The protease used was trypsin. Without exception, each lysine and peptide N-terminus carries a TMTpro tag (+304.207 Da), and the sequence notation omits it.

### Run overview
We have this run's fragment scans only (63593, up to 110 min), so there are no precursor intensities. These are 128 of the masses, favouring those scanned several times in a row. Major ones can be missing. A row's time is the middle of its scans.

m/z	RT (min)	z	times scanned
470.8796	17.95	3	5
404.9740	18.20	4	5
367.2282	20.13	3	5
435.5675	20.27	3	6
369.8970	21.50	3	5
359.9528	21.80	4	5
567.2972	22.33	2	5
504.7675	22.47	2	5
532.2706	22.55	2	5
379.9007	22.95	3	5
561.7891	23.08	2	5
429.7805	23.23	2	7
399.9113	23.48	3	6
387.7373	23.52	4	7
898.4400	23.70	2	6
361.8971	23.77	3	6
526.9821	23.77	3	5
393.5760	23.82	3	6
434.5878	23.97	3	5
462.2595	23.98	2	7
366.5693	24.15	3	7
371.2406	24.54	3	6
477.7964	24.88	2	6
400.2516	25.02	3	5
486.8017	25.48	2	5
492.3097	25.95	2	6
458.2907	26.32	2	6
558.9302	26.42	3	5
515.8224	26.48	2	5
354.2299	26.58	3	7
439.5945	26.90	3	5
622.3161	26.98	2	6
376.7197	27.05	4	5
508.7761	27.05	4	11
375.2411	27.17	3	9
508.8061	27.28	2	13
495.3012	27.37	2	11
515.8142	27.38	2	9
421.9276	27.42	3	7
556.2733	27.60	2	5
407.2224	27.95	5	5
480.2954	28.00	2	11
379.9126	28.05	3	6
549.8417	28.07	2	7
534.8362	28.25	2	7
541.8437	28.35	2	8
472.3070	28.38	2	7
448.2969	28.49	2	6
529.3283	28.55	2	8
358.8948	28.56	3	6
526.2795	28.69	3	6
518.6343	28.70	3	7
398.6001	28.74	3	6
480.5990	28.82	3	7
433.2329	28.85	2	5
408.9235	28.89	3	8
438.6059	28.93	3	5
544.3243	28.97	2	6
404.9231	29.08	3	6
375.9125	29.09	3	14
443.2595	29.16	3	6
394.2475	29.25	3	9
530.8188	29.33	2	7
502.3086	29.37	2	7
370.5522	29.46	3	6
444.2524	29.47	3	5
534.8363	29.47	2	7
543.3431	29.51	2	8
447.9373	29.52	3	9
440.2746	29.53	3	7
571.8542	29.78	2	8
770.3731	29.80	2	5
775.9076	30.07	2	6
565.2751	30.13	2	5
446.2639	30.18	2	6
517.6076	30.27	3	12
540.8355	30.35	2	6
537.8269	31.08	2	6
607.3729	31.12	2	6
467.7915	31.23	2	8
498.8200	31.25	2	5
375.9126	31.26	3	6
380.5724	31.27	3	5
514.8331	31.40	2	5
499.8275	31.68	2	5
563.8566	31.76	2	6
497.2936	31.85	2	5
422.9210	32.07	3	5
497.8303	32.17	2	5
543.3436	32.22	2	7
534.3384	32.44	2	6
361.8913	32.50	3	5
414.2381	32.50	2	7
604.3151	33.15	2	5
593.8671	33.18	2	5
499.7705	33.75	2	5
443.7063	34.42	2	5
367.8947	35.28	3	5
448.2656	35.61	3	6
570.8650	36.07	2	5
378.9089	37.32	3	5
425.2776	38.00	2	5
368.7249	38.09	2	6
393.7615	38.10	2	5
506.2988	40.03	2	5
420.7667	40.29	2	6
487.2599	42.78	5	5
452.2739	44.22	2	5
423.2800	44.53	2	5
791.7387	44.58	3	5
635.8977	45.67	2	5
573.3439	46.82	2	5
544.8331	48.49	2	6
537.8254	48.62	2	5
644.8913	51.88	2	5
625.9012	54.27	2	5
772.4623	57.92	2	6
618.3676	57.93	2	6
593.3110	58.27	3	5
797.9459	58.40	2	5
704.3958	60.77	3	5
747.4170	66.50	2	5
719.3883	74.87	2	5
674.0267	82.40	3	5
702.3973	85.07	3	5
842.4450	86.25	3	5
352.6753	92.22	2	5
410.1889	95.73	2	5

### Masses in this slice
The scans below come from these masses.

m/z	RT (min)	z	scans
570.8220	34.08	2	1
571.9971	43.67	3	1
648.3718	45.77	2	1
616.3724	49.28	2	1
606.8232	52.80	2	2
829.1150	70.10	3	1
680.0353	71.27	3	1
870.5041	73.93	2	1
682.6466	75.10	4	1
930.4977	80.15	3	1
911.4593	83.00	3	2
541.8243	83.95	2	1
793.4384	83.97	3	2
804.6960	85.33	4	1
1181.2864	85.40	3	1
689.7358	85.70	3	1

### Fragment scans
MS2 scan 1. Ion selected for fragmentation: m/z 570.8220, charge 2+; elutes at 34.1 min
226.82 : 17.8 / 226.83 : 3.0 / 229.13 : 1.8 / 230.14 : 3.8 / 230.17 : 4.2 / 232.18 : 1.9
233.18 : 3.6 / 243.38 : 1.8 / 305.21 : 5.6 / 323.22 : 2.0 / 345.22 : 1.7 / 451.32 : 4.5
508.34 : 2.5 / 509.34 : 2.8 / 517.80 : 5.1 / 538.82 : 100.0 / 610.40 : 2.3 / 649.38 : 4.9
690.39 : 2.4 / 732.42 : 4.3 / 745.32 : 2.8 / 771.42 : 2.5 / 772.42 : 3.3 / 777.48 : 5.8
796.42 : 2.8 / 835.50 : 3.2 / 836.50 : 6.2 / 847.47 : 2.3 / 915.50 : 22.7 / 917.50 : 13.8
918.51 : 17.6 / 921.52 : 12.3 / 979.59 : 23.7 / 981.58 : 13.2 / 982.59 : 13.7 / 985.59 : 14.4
Top hit: SVTGM[Oxidation]VAR (confidence 0.90)
Ion assignments: y2-NH3 229.13 | whole tag 305.21 | y3 345.22 | parent-CH4SO++ 538.82 | b4 649.38 | b5-CH4SO 732.42 | b5 796.42

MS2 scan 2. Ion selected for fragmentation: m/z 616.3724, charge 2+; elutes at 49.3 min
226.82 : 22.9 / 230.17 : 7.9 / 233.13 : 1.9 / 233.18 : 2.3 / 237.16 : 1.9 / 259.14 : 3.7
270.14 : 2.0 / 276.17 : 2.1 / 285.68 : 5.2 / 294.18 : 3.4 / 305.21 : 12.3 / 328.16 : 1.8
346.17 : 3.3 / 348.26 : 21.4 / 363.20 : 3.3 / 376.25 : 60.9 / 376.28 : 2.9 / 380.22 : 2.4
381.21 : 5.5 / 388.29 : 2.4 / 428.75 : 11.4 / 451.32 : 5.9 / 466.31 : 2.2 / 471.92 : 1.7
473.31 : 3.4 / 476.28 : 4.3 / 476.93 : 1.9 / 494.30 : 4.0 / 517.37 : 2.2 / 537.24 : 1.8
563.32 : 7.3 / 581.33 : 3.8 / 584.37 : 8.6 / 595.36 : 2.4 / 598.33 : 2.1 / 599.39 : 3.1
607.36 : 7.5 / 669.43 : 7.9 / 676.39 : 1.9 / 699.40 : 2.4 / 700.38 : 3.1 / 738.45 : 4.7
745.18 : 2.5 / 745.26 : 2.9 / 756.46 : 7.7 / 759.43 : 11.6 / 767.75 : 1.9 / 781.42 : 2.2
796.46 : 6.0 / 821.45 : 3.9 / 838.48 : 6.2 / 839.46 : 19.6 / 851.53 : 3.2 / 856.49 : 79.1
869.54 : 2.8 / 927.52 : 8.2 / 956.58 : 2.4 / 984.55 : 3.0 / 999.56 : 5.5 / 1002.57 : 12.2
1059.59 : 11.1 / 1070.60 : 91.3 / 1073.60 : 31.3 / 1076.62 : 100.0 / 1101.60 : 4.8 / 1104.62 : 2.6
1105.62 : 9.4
Top hit: APPVSISTR (confidence 0.99)
Ion assignments: y2-NH3 259.14 | y2 276.17 | int PPV 294.18 | whole tag 305.21 | y3-NH3 346.17 | a1 348.26 | y3 363.20 | b1 376.25 | y7++ 380.22 | int PPVS 381.21 | y8++ 428.75 | b2 473.31 | y4 476.28 | int PPVSI 494.30 | y5 563.32 | int PPVSIS 581.33 | parent-H2O++ 607.36 | b4 669.43 | b5-H2O 738.45 | b5 756.46 | y7 759.43 | y8-H2O 838.48 | y8-NH3 839.46 | b6-H2O 851.53 | y8 856.49 | b6 869.54 | b7 956.58

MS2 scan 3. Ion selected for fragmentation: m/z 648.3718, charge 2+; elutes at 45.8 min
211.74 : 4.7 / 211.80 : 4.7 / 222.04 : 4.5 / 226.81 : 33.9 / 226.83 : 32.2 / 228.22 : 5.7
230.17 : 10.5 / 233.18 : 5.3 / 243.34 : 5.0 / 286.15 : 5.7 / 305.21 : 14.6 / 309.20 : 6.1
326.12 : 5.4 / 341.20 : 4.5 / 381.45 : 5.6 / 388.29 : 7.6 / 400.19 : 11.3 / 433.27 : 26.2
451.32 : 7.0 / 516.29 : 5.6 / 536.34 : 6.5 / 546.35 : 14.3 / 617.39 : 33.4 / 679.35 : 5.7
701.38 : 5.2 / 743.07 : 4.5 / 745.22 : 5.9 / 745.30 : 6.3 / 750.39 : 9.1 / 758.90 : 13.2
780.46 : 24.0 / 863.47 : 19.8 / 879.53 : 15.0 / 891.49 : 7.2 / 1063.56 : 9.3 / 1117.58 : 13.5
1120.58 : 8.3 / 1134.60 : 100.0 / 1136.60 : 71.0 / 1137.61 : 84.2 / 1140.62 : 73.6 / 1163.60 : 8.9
Top hit: QLAYVNQR (confidence 0.99)
Ion assignments: y2-NH3 286.15 | whole tag 305.21 | y3-NH3 400.19 | b1 433.27 | y4 516.29 | b2 546.35 | b3 617.39 | y5 679.35 | y6 750.39 | b4 780.46 | y7 863.47 | b5 879.53

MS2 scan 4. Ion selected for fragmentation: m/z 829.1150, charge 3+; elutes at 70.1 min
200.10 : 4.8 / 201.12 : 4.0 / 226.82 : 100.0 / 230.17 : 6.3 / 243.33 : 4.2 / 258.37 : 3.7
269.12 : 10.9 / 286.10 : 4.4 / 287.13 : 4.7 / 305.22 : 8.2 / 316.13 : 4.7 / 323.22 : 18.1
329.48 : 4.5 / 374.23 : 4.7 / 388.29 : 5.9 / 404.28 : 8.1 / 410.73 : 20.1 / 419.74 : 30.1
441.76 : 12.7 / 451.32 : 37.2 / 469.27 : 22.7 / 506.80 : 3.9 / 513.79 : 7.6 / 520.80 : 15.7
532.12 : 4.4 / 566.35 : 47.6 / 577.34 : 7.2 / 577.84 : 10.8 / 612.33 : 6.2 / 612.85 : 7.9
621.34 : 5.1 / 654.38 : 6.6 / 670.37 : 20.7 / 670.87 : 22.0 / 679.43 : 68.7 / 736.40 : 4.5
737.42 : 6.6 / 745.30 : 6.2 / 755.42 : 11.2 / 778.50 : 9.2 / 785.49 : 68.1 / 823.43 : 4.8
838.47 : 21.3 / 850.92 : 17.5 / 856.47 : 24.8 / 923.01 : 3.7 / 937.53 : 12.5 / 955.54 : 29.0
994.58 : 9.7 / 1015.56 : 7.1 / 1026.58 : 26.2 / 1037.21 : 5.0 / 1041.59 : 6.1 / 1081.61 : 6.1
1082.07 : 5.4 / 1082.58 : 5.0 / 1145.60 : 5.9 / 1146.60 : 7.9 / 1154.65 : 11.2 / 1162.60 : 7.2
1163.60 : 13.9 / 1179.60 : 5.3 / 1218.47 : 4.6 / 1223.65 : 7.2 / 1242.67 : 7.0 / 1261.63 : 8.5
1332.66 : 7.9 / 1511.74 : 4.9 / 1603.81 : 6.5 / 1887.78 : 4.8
Top hit: VYSTTVAQSYSDTVIDK (confidence 0.99)
Ion assignments: int AQS-H2O 269.12 | int AQS 287.13 | whole tag 305.22 | b1 404.28 | y1 451.32 | y2 566.35 | b3 654.38 | y3 679.43 | b4-H2O 737.42 | b4 755.42 | y4 778.50 | parent-NH3+++ 823.43 | b5-H2O 838.47 | b5 856.47 | b6-H2O 937.53 | b6 955.54 | y6 994.58 | b7 1026.58 | y7 1081.61 | b8 1154.65 | b9-H2O 1223.65

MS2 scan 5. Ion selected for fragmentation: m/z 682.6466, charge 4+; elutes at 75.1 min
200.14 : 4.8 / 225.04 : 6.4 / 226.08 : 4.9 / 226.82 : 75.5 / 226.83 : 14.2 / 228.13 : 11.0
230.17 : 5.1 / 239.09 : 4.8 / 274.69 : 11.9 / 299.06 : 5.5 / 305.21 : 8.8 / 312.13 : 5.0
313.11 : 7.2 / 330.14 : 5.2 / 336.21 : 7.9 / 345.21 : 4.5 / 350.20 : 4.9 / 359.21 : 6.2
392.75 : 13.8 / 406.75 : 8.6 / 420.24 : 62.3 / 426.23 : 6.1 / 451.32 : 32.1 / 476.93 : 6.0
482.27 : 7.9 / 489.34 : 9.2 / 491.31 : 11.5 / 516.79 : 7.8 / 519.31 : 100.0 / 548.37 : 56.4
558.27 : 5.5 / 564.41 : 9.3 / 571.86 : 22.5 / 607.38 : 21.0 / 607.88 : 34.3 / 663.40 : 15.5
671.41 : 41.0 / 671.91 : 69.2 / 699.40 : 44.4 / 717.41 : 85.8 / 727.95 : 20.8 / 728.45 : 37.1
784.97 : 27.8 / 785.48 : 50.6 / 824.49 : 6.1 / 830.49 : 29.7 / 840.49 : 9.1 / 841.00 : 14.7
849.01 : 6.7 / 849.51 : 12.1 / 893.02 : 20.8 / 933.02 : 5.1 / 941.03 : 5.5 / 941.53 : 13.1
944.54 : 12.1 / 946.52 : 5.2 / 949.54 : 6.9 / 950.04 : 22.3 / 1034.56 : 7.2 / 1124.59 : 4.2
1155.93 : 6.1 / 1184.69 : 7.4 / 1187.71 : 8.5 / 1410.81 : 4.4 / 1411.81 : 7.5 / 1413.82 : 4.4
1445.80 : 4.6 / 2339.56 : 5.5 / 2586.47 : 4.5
Top hit: DVPTINSQNIQAPLRDLPK (confidence 0.98)
Ion assignments: int IN-CO 200.14 | int IN 228.13 | y2++ 274.69 | whole tag 305.21 | int NSQ-H2O 312.13 | int NSQ 330.14 | b1 420.24 | int PTIN 426.23 | y1 451.32 | int PLRD 482.27 | a2 491.31 | b2 519.31 | y2 548.37 | y7++ 571.86 | y8++ 607.38 | y9++ 671.41 | b4-H2O 699.40 | b4 717.41 | y10++ 727.95 | y11++ 784.97 | y11++ isotope 785.48 | b5 830.49 | y12-NH3++ 840.49 | y12-NH3++ isotope 841.00 | y12++ 849.01 | y12++ isotope 849.51 | y14-NH3++ 941.03 | b6 944.54 | y14++ 949.54

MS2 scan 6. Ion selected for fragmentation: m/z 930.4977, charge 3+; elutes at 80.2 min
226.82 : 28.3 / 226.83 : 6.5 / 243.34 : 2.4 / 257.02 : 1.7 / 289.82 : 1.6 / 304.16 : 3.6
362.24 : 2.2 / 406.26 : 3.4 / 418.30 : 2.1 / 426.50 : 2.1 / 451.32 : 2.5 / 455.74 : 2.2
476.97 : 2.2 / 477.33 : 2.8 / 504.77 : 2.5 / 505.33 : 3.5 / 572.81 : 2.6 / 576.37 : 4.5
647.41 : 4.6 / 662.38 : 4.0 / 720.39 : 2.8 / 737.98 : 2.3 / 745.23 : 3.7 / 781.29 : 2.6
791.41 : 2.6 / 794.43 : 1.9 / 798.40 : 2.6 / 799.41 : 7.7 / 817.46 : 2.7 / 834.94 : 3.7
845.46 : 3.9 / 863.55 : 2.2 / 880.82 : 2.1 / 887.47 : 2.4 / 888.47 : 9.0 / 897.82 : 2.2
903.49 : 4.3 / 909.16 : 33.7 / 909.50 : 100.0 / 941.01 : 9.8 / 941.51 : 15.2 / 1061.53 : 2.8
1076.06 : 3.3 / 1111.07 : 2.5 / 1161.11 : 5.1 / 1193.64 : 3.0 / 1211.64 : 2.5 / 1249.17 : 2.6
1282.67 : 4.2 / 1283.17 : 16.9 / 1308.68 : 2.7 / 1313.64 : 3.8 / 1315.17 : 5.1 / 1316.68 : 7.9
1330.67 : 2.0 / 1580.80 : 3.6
Top hit: TVAAM[Oxidation]DVLAPGIGEIIGGSQREER (confidence 0.90)
Ion assignments: y2 304.16 | b1 406.26 | a2 477.33 | b2 505.33 | y10++ 572.81 | b3 576.37 | b4 647.41 | y15++ 799.41 | y16++ 834.94 | b6-CH4SO 845.46 | parent-CH4SO+++ 909.16 | parent-CH4SO+++ isotope 909.50 | y18++ 941.01 | y18++ isotope 941.51 | y12-NH3 1313.64 | y12 1330.67 | y15-NH3 1580.80

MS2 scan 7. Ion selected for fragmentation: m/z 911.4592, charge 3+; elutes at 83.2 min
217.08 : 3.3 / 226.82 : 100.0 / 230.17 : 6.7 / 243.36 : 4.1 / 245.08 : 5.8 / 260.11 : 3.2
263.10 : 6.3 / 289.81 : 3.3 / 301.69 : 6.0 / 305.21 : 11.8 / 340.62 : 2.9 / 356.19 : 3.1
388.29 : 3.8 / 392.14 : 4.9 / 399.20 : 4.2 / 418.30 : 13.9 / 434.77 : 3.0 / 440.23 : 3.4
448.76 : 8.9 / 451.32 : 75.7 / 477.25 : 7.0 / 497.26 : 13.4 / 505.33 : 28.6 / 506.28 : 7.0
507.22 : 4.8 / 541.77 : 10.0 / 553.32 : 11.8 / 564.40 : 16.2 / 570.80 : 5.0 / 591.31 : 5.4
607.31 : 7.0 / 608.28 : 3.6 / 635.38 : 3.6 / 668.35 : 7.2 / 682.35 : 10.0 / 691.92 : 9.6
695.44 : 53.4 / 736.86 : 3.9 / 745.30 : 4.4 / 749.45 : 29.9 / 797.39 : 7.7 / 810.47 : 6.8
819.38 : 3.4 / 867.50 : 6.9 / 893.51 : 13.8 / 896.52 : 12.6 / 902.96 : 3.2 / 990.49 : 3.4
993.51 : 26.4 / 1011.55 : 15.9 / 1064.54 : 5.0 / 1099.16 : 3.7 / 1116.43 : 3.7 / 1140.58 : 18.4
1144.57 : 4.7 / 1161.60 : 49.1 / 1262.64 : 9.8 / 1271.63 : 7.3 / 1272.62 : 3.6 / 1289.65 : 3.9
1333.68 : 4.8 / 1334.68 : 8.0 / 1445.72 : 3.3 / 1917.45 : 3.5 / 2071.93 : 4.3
Top hit: LSPFFDEMQATPAPVEDIHGAR (confidence 0.99)
Ion assignments: whole tag 305.21 | int FDE 392.14 | y7++ 399.20 | b1 418.30 | y4 440.23 | y9++ 497.26 | b2 505.33 | int PFFD 507.22 | y5 553.32 | y6 668.35 | b4 749.45 | y7 797.39 | b5 896.52 | y9 993.51 | b6 1011.55 | y10 1064.54 | b7 1140.58 | y11-NH3 1144.57 | y11 1161.60 | y12 1262.64 | b8 1271.63 | y13 1333.68

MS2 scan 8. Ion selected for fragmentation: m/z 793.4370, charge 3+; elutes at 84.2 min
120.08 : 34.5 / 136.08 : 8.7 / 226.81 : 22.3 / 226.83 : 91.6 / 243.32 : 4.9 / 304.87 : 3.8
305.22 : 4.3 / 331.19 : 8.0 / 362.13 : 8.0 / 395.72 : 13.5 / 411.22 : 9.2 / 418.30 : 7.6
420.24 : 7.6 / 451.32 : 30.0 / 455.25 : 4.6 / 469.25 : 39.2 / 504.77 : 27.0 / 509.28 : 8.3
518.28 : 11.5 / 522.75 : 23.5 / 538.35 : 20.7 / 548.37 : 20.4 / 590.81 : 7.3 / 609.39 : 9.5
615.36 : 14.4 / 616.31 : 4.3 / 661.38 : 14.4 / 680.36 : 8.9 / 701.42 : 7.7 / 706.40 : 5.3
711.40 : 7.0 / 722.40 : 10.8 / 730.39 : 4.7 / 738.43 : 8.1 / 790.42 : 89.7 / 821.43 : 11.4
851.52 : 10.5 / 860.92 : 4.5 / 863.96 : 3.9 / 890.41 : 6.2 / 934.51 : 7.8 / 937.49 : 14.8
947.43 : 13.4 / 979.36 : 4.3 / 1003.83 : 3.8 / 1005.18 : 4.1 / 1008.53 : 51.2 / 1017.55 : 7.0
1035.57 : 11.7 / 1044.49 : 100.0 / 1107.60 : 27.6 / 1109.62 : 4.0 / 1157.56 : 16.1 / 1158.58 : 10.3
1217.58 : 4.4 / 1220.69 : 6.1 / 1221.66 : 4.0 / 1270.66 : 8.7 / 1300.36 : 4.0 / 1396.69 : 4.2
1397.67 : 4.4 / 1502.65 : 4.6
Top hit: SSLNDLTYESILEASK (confidence 0.90)
Ion assignments: Imm-Y 136.08 | whole tag 305.22 | y1 451.32 | y2 538.35 | y3 609.39 | b4 706.40 | y4 738.43 | b5 821.43 | y5 851.52 | b6 934.51 | b7-H2O 1017.55 | b7 1035.57 | b10-H2O 1396.69 | b10-NH3 1397.67

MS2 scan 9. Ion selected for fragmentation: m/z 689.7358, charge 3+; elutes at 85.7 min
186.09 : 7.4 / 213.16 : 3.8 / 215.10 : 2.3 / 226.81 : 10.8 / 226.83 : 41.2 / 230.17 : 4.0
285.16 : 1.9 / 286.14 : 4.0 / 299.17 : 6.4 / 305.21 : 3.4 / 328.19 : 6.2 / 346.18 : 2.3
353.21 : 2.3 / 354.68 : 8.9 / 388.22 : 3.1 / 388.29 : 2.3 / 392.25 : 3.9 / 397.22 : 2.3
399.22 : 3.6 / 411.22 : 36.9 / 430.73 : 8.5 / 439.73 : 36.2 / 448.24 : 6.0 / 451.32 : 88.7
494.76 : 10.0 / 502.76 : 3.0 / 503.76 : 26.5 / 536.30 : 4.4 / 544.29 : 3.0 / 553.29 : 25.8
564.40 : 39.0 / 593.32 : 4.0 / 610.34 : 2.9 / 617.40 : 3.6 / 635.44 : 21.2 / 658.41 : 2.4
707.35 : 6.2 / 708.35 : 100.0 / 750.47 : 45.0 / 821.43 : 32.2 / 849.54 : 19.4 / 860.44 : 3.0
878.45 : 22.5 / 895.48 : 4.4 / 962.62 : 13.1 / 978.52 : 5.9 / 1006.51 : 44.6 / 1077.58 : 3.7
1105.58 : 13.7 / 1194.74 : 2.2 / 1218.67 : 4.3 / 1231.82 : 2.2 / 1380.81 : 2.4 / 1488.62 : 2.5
Top hit: SGSGDLGQVLVDAIK (confidence 0.99)
Ion assignments: int GQ 186.09 | int VL 213.16 | int VD 215.10 | int GQV 285.16 | int GDL 286.14 | int LGQ 299.17 | whole tag 305.21 | int LVD 328.19 | b1 392.25 | int LVDA 399.22 | y1 451.32 | b3 536.30 | y2 564.40 | b4 593.32 | y3 635.44 | b5 708.35 | y4 750.47 | b6 821.43 | y5 849.54 | b7-H2O 860.44 | b7 878.45 | y6 962.62 | a8 978.52 | b8 1006.51 | a9 1077.58 | b9 1105.58 | b10 1218.67

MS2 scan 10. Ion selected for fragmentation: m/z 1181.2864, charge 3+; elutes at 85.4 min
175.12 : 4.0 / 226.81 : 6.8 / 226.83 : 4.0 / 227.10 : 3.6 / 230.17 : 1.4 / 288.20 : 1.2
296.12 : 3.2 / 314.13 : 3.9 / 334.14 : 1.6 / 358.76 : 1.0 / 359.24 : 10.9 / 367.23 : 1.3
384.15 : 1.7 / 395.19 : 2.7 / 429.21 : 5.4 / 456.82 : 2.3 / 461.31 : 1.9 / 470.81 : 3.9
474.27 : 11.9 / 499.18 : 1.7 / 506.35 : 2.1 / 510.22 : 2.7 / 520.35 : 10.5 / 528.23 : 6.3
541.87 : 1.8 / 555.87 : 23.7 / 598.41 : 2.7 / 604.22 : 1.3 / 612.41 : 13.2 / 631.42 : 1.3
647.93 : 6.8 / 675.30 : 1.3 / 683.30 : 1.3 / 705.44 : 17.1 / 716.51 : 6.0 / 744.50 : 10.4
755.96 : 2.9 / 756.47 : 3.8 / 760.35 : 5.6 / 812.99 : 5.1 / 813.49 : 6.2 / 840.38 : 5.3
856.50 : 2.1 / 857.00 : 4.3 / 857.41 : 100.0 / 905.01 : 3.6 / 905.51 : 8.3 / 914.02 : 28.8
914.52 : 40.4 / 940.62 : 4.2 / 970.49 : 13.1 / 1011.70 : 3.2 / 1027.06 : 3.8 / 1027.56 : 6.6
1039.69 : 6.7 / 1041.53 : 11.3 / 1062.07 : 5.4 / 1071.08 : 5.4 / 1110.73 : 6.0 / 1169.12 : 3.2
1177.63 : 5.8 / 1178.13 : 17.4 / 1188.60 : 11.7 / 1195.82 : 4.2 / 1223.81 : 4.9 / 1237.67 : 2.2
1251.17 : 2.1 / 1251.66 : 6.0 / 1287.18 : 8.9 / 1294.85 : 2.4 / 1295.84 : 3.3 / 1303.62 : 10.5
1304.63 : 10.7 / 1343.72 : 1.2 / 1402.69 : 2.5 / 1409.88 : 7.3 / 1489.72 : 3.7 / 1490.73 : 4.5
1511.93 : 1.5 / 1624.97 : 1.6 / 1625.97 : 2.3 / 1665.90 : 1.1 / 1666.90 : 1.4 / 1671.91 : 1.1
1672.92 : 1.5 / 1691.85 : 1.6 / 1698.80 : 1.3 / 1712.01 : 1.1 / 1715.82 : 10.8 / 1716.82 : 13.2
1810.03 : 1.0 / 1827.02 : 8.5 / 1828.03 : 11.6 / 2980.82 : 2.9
Top hit: RLGIPVVAIADTNSDPESVDFAIPGNDDAIR (confidence 0.99)
Ion assignments: y1 175.12 | int PE 227.10 | y2 288.20 | int PES-H2O 296.12 | int PES 314.13 | int DFA 334.14 | y3 359.24 | int GIPV 367.23 | int PGND 384.15 | y8++ 429.21 | b1 461.31 | b6++ 470.81 | y4 474.27 | int PGNDD 499.18 | b7++ 520.35 | int PESVD 528.23 | b8++ 555.87 | b9++ 612.41 | b3 631.42 | b10++ 647.93 | int PESVDF 675.30 | b11++ 705.44 | a4 716.51 | b4 744.50 | b12++ 755.96 | b12++ isotope 756.47 | y7 760.35 | b13++ 812.99 | b13++ isotope 813.49 | y8-NH3 840.38 | b14++ 856.50 | y8 857.41 | b15-H2O++ 905.01 | b15-NH3++ 905.51 | b15++ 914.02 | b15++ isotope 914.52 | b6 940.62 | y9 970.49 | a7 1011.70 | b17++ 1027.06 | b17++ isotope 1027.56 | b7 1039.69 | y10 1041.53 | b18-NH3++ 1062.07 | b8 1110.73 | b20++ 1177.63 | y11 1188.60 | a9 1195.82 | b9 1223.81 | b21++ 1251.17 | b21++ isotope 1251.66 | b10 1294.85 | y12 1303.62 | y12 isotope 1304.63 | y13 1402.69 | b11 1409.88 | y14 1489.72 | y14 isotope 1490.73 | b13 1624.97 | b13 isotope 1625.97 | y16-NH3 1698.80 | b14 1712.01 | y16 1715.82 | y16 isotope 1716.82 | b15 1827.02 | b15 isotope 1828.03

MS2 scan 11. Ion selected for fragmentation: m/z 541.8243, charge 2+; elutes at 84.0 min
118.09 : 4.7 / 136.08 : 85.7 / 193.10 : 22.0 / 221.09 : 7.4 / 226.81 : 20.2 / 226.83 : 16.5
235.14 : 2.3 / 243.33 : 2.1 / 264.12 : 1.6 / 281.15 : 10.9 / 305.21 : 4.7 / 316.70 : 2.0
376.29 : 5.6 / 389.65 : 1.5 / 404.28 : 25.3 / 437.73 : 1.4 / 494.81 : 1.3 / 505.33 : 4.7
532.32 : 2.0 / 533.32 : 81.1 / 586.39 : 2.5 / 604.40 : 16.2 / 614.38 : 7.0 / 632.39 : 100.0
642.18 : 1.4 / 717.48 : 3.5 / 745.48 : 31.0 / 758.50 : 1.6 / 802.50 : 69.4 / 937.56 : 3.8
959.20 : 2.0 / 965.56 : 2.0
Top hit: VEVLGYV (confidence 0.99)
Ion assignments: y1 118.09 | Imm-Y 136.08 | int GY-CO 193.10 | int GY 221.09 | y2 281.15 | whole tag 305.21 | a1 376.29 | b1 404.28 | a2 505.33 | b2 533.32 | a3 604.40 | b3-H2O 614.38 | b3 632.39 | a4 717.48 | b4 745.48 | b5 802.50 | a6 937.56 | b6 965.56

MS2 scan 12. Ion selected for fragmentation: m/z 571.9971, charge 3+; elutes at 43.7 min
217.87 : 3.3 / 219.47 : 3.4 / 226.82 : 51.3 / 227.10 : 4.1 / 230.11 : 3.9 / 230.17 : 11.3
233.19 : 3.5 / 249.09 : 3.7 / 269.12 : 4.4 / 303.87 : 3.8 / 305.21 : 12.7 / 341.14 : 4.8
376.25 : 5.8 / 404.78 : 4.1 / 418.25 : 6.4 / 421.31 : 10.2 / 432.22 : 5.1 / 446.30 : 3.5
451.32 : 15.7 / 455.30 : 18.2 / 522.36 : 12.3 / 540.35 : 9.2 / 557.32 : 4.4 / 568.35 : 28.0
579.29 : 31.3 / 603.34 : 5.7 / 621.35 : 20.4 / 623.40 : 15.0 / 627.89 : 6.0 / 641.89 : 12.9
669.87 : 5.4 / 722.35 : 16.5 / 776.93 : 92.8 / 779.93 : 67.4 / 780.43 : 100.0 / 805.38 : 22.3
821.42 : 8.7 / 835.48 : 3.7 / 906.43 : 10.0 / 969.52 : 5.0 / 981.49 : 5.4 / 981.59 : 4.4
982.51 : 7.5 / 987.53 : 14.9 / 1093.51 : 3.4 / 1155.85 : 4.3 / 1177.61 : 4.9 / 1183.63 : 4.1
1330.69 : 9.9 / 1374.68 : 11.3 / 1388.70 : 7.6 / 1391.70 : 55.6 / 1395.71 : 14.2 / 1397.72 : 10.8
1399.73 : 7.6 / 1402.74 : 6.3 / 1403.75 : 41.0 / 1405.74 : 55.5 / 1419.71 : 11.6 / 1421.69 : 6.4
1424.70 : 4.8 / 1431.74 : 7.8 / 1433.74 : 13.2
Top hit: AKTPEFQER (confidence 0.99)
Ion assignments: whole tag 305.21 | b1 376.25 | b2++ 404.78 | y3 432.22 | b3-H2O++ 446.30 | b3++ 455.30 | b5++ 568.35 | y4 579.29 | b6++ 641.89 | y8++ 669.87 | y6 805.38 | y7 906.43

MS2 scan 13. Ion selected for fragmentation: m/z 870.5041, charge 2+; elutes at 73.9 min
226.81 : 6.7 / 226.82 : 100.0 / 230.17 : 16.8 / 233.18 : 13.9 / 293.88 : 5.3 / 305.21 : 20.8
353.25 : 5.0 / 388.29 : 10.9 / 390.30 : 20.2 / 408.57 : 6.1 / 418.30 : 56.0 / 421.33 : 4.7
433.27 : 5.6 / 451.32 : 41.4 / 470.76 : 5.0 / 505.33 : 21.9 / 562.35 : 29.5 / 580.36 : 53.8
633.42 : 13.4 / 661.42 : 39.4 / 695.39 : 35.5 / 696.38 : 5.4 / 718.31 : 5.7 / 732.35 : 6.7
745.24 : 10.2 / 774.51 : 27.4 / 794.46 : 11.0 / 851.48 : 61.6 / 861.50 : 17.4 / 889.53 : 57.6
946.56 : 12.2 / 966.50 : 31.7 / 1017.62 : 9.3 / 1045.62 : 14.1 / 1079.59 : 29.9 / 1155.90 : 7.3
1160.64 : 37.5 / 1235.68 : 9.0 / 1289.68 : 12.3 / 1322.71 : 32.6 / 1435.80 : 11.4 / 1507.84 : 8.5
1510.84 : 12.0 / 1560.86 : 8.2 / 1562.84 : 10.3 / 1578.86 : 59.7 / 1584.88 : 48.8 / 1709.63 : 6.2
Top hit: LAVENLTDEK (confidence 0.55)
Ion assignments: whole tag 305.21 | a1 390.30 | b1 418.30 | y1 451.32 | y2-H2O 562.35 | y2 580.36 | y3 695.39 | parent-H2O++ 861.50 | a7 1017.62 | b7 1045.62 | b8 1160.64 | b9 1289.68 | y9 1322.71

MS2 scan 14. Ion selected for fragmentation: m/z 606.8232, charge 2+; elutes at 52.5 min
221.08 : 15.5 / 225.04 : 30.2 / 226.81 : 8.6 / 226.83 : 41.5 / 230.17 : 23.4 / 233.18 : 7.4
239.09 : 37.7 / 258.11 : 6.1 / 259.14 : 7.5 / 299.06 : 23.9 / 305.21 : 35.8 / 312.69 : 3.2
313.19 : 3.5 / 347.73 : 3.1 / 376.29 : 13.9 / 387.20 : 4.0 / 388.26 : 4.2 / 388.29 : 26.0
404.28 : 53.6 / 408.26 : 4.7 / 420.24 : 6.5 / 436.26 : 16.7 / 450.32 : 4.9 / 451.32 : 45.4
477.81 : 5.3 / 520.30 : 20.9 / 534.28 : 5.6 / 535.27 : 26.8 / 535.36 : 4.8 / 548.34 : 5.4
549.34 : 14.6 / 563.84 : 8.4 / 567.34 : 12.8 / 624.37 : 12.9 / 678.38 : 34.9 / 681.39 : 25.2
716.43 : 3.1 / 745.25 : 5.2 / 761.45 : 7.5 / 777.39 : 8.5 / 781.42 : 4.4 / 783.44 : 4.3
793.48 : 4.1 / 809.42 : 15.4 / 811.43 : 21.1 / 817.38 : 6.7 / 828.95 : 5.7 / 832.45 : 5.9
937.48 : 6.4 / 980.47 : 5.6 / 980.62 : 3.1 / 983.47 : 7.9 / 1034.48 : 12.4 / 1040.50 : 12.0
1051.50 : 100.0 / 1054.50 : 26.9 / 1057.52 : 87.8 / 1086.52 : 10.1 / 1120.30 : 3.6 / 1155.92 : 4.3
Top hit: MIQ[Deamidated]MQTR (confidence 0.60)
Ion assignments: y2-NH3 259.14 | whole tag 305.21 | y3-NH3 387.20 | a1 408.26 | b1 436.26 | y4 535.27 | b2 549.34 | b3 678.38 | y6 777.39 | a4 781.42 | b4 809.42 | b5 937.48

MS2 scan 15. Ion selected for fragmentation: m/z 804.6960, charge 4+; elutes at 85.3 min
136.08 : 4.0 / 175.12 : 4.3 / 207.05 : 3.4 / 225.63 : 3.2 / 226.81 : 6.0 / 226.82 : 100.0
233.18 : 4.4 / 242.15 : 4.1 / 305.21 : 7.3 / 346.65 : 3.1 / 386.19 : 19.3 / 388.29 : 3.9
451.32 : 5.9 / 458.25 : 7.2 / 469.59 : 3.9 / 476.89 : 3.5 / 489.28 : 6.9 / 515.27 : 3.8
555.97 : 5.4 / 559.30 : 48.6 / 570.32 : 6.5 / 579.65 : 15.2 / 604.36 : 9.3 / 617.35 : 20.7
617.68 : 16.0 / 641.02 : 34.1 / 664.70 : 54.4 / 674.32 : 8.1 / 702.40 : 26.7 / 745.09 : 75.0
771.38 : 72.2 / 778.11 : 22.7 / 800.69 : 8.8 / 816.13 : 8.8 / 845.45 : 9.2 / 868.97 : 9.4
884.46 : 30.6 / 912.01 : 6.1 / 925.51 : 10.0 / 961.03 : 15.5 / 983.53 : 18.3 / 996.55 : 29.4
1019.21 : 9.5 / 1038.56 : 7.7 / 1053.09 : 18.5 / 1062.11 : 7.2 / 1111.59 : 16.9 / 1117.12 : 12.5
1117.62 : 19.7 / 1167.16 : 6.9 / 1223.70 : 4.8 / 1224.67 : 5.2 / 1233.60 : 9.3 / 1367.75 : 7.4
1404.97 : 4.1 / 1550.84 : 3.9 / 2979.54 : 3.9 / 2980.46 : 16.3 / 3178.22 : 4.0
Top hit: QRAEEEADKAIAALQVLPDTPWR (confidence 0.99)
Ion assignments: y1 175.12 | int LQ 242.15 | whole tag 305.21 | y6++ 386.19 | y3 458.25 | b6-H2O++ 515.27 | b9+++ 555.97 | y4 559.30 | b10+++ 579.65 | b12+++ 641.02 | b13+++ 664.70 | y5 674.32 | b14+++ 702.40 | b15+++ 745.09 | y6 771.38 | b16+++ 778.11 | b10++ 868.97 | y7 884.46 | b11++ 925.51 | b12++ 961.03 | y8 983.53 | b13++ 996.55 | b14++ 1053.09 | y9 1111.59 | b15++ 1117.12 | b15++ isotope 1117.62 | y10 1224.67 | b8 1233.60

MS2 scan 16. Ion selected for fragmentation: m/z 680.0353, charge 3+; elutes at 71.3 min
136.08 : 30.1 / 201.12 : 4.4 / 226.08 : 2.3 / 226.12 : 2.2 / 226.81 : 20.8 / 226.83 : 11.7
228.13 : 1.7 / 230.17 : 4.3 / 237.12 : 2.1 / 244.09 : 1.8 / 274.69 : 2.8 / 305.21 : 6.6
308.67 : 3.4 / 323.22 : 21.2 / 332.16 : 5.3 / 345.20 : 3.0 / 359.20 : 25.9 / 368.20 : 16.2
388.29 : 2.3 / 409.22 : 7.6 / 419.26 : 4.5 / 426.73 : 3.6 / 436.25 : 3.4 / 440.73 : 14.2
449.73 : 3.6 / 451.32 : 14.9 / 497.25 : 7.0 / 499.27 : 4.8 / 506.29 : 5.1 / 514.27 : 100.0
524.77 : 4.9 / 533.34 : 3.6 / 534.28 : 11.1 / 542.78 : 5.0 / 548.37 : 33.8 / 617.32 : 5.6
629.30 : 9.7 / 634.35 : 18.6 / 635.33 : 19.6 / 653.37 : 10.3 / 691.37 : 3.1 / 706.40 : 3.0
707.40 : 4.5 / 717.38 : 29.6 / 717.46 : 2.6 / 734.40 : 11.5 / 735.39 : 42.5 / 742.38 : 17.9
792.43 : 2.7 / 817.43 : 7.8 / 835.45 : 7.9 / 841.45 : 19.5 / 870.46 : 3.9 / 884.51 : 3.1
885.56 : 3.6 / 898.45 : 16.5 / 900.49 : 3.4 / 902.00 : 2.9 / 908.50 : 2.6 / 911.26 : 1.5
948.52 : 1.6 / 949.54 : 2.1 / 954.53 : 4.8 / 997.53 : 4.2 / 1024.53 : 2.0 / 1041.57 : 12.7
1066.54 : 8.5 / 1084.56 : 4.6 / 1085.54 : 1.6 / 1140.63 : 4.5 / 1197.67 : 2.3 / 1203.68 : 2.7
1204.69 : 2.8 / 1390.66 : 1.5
Top hit: GGSQTYVSLVIDPQNR (confidence 0.99)
Ion assignments: Imm-Y 136.08 | int SL 201.12 | int PQ 226.12 | whole tag 305.21 | b2 419.26 | y4-NH3 497.25 | b3 506.29 | y4 514.27 | b4-NH3 617.32 | y5 629.30 | b4 634.35 | a5 707.40 | b5-H2O 717.38 | b5 735.39 | y6 742.38 | y7 841.45 | a6 870.46 | b6 898.45 | y8 954.53 | b7 997.53 | y9-NH3 1024.53 | y9 1041.57 | b8-H2O 1066.54 | b8 1084.56 | y10 1140.63

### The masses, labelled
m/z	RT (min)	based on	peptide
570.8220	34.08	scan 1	SVTGM[Oxidation]VAR
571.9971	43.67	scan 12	AKTPEFQER
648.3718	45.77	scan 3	QLAYVNQR
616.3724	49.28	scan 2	APPVSISTR
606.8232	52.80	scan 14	MIQ[Deamidated]MQTR (uncertain)
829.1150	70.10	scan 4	VYSTTVAQSYSDTVIDK
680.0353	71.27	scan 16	GGSQTYVSLVIDPQNR
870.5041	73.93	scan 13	LAVENLTDEK (uncertain)
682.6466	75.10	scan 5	DVPTINSQNIQAPLRDLPK
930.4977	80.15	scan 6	TVAAM[Oxidation]DVLAPGIGEIIGGSQREER
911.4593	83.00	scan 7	LSPFFDEMQATPAPVEDIHGAR
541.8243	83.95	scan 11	VEVLGYV
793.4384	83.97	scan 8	SSLNDLTYESILEASK
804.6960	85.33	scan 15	QRAEEEADKAIAALQVLPDTPWR
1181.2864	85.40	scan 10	RLGIPVVAIADTNSDPESVDFAIPGNDDAIR
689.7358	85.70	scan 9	SGSGDLGQVLVDAIK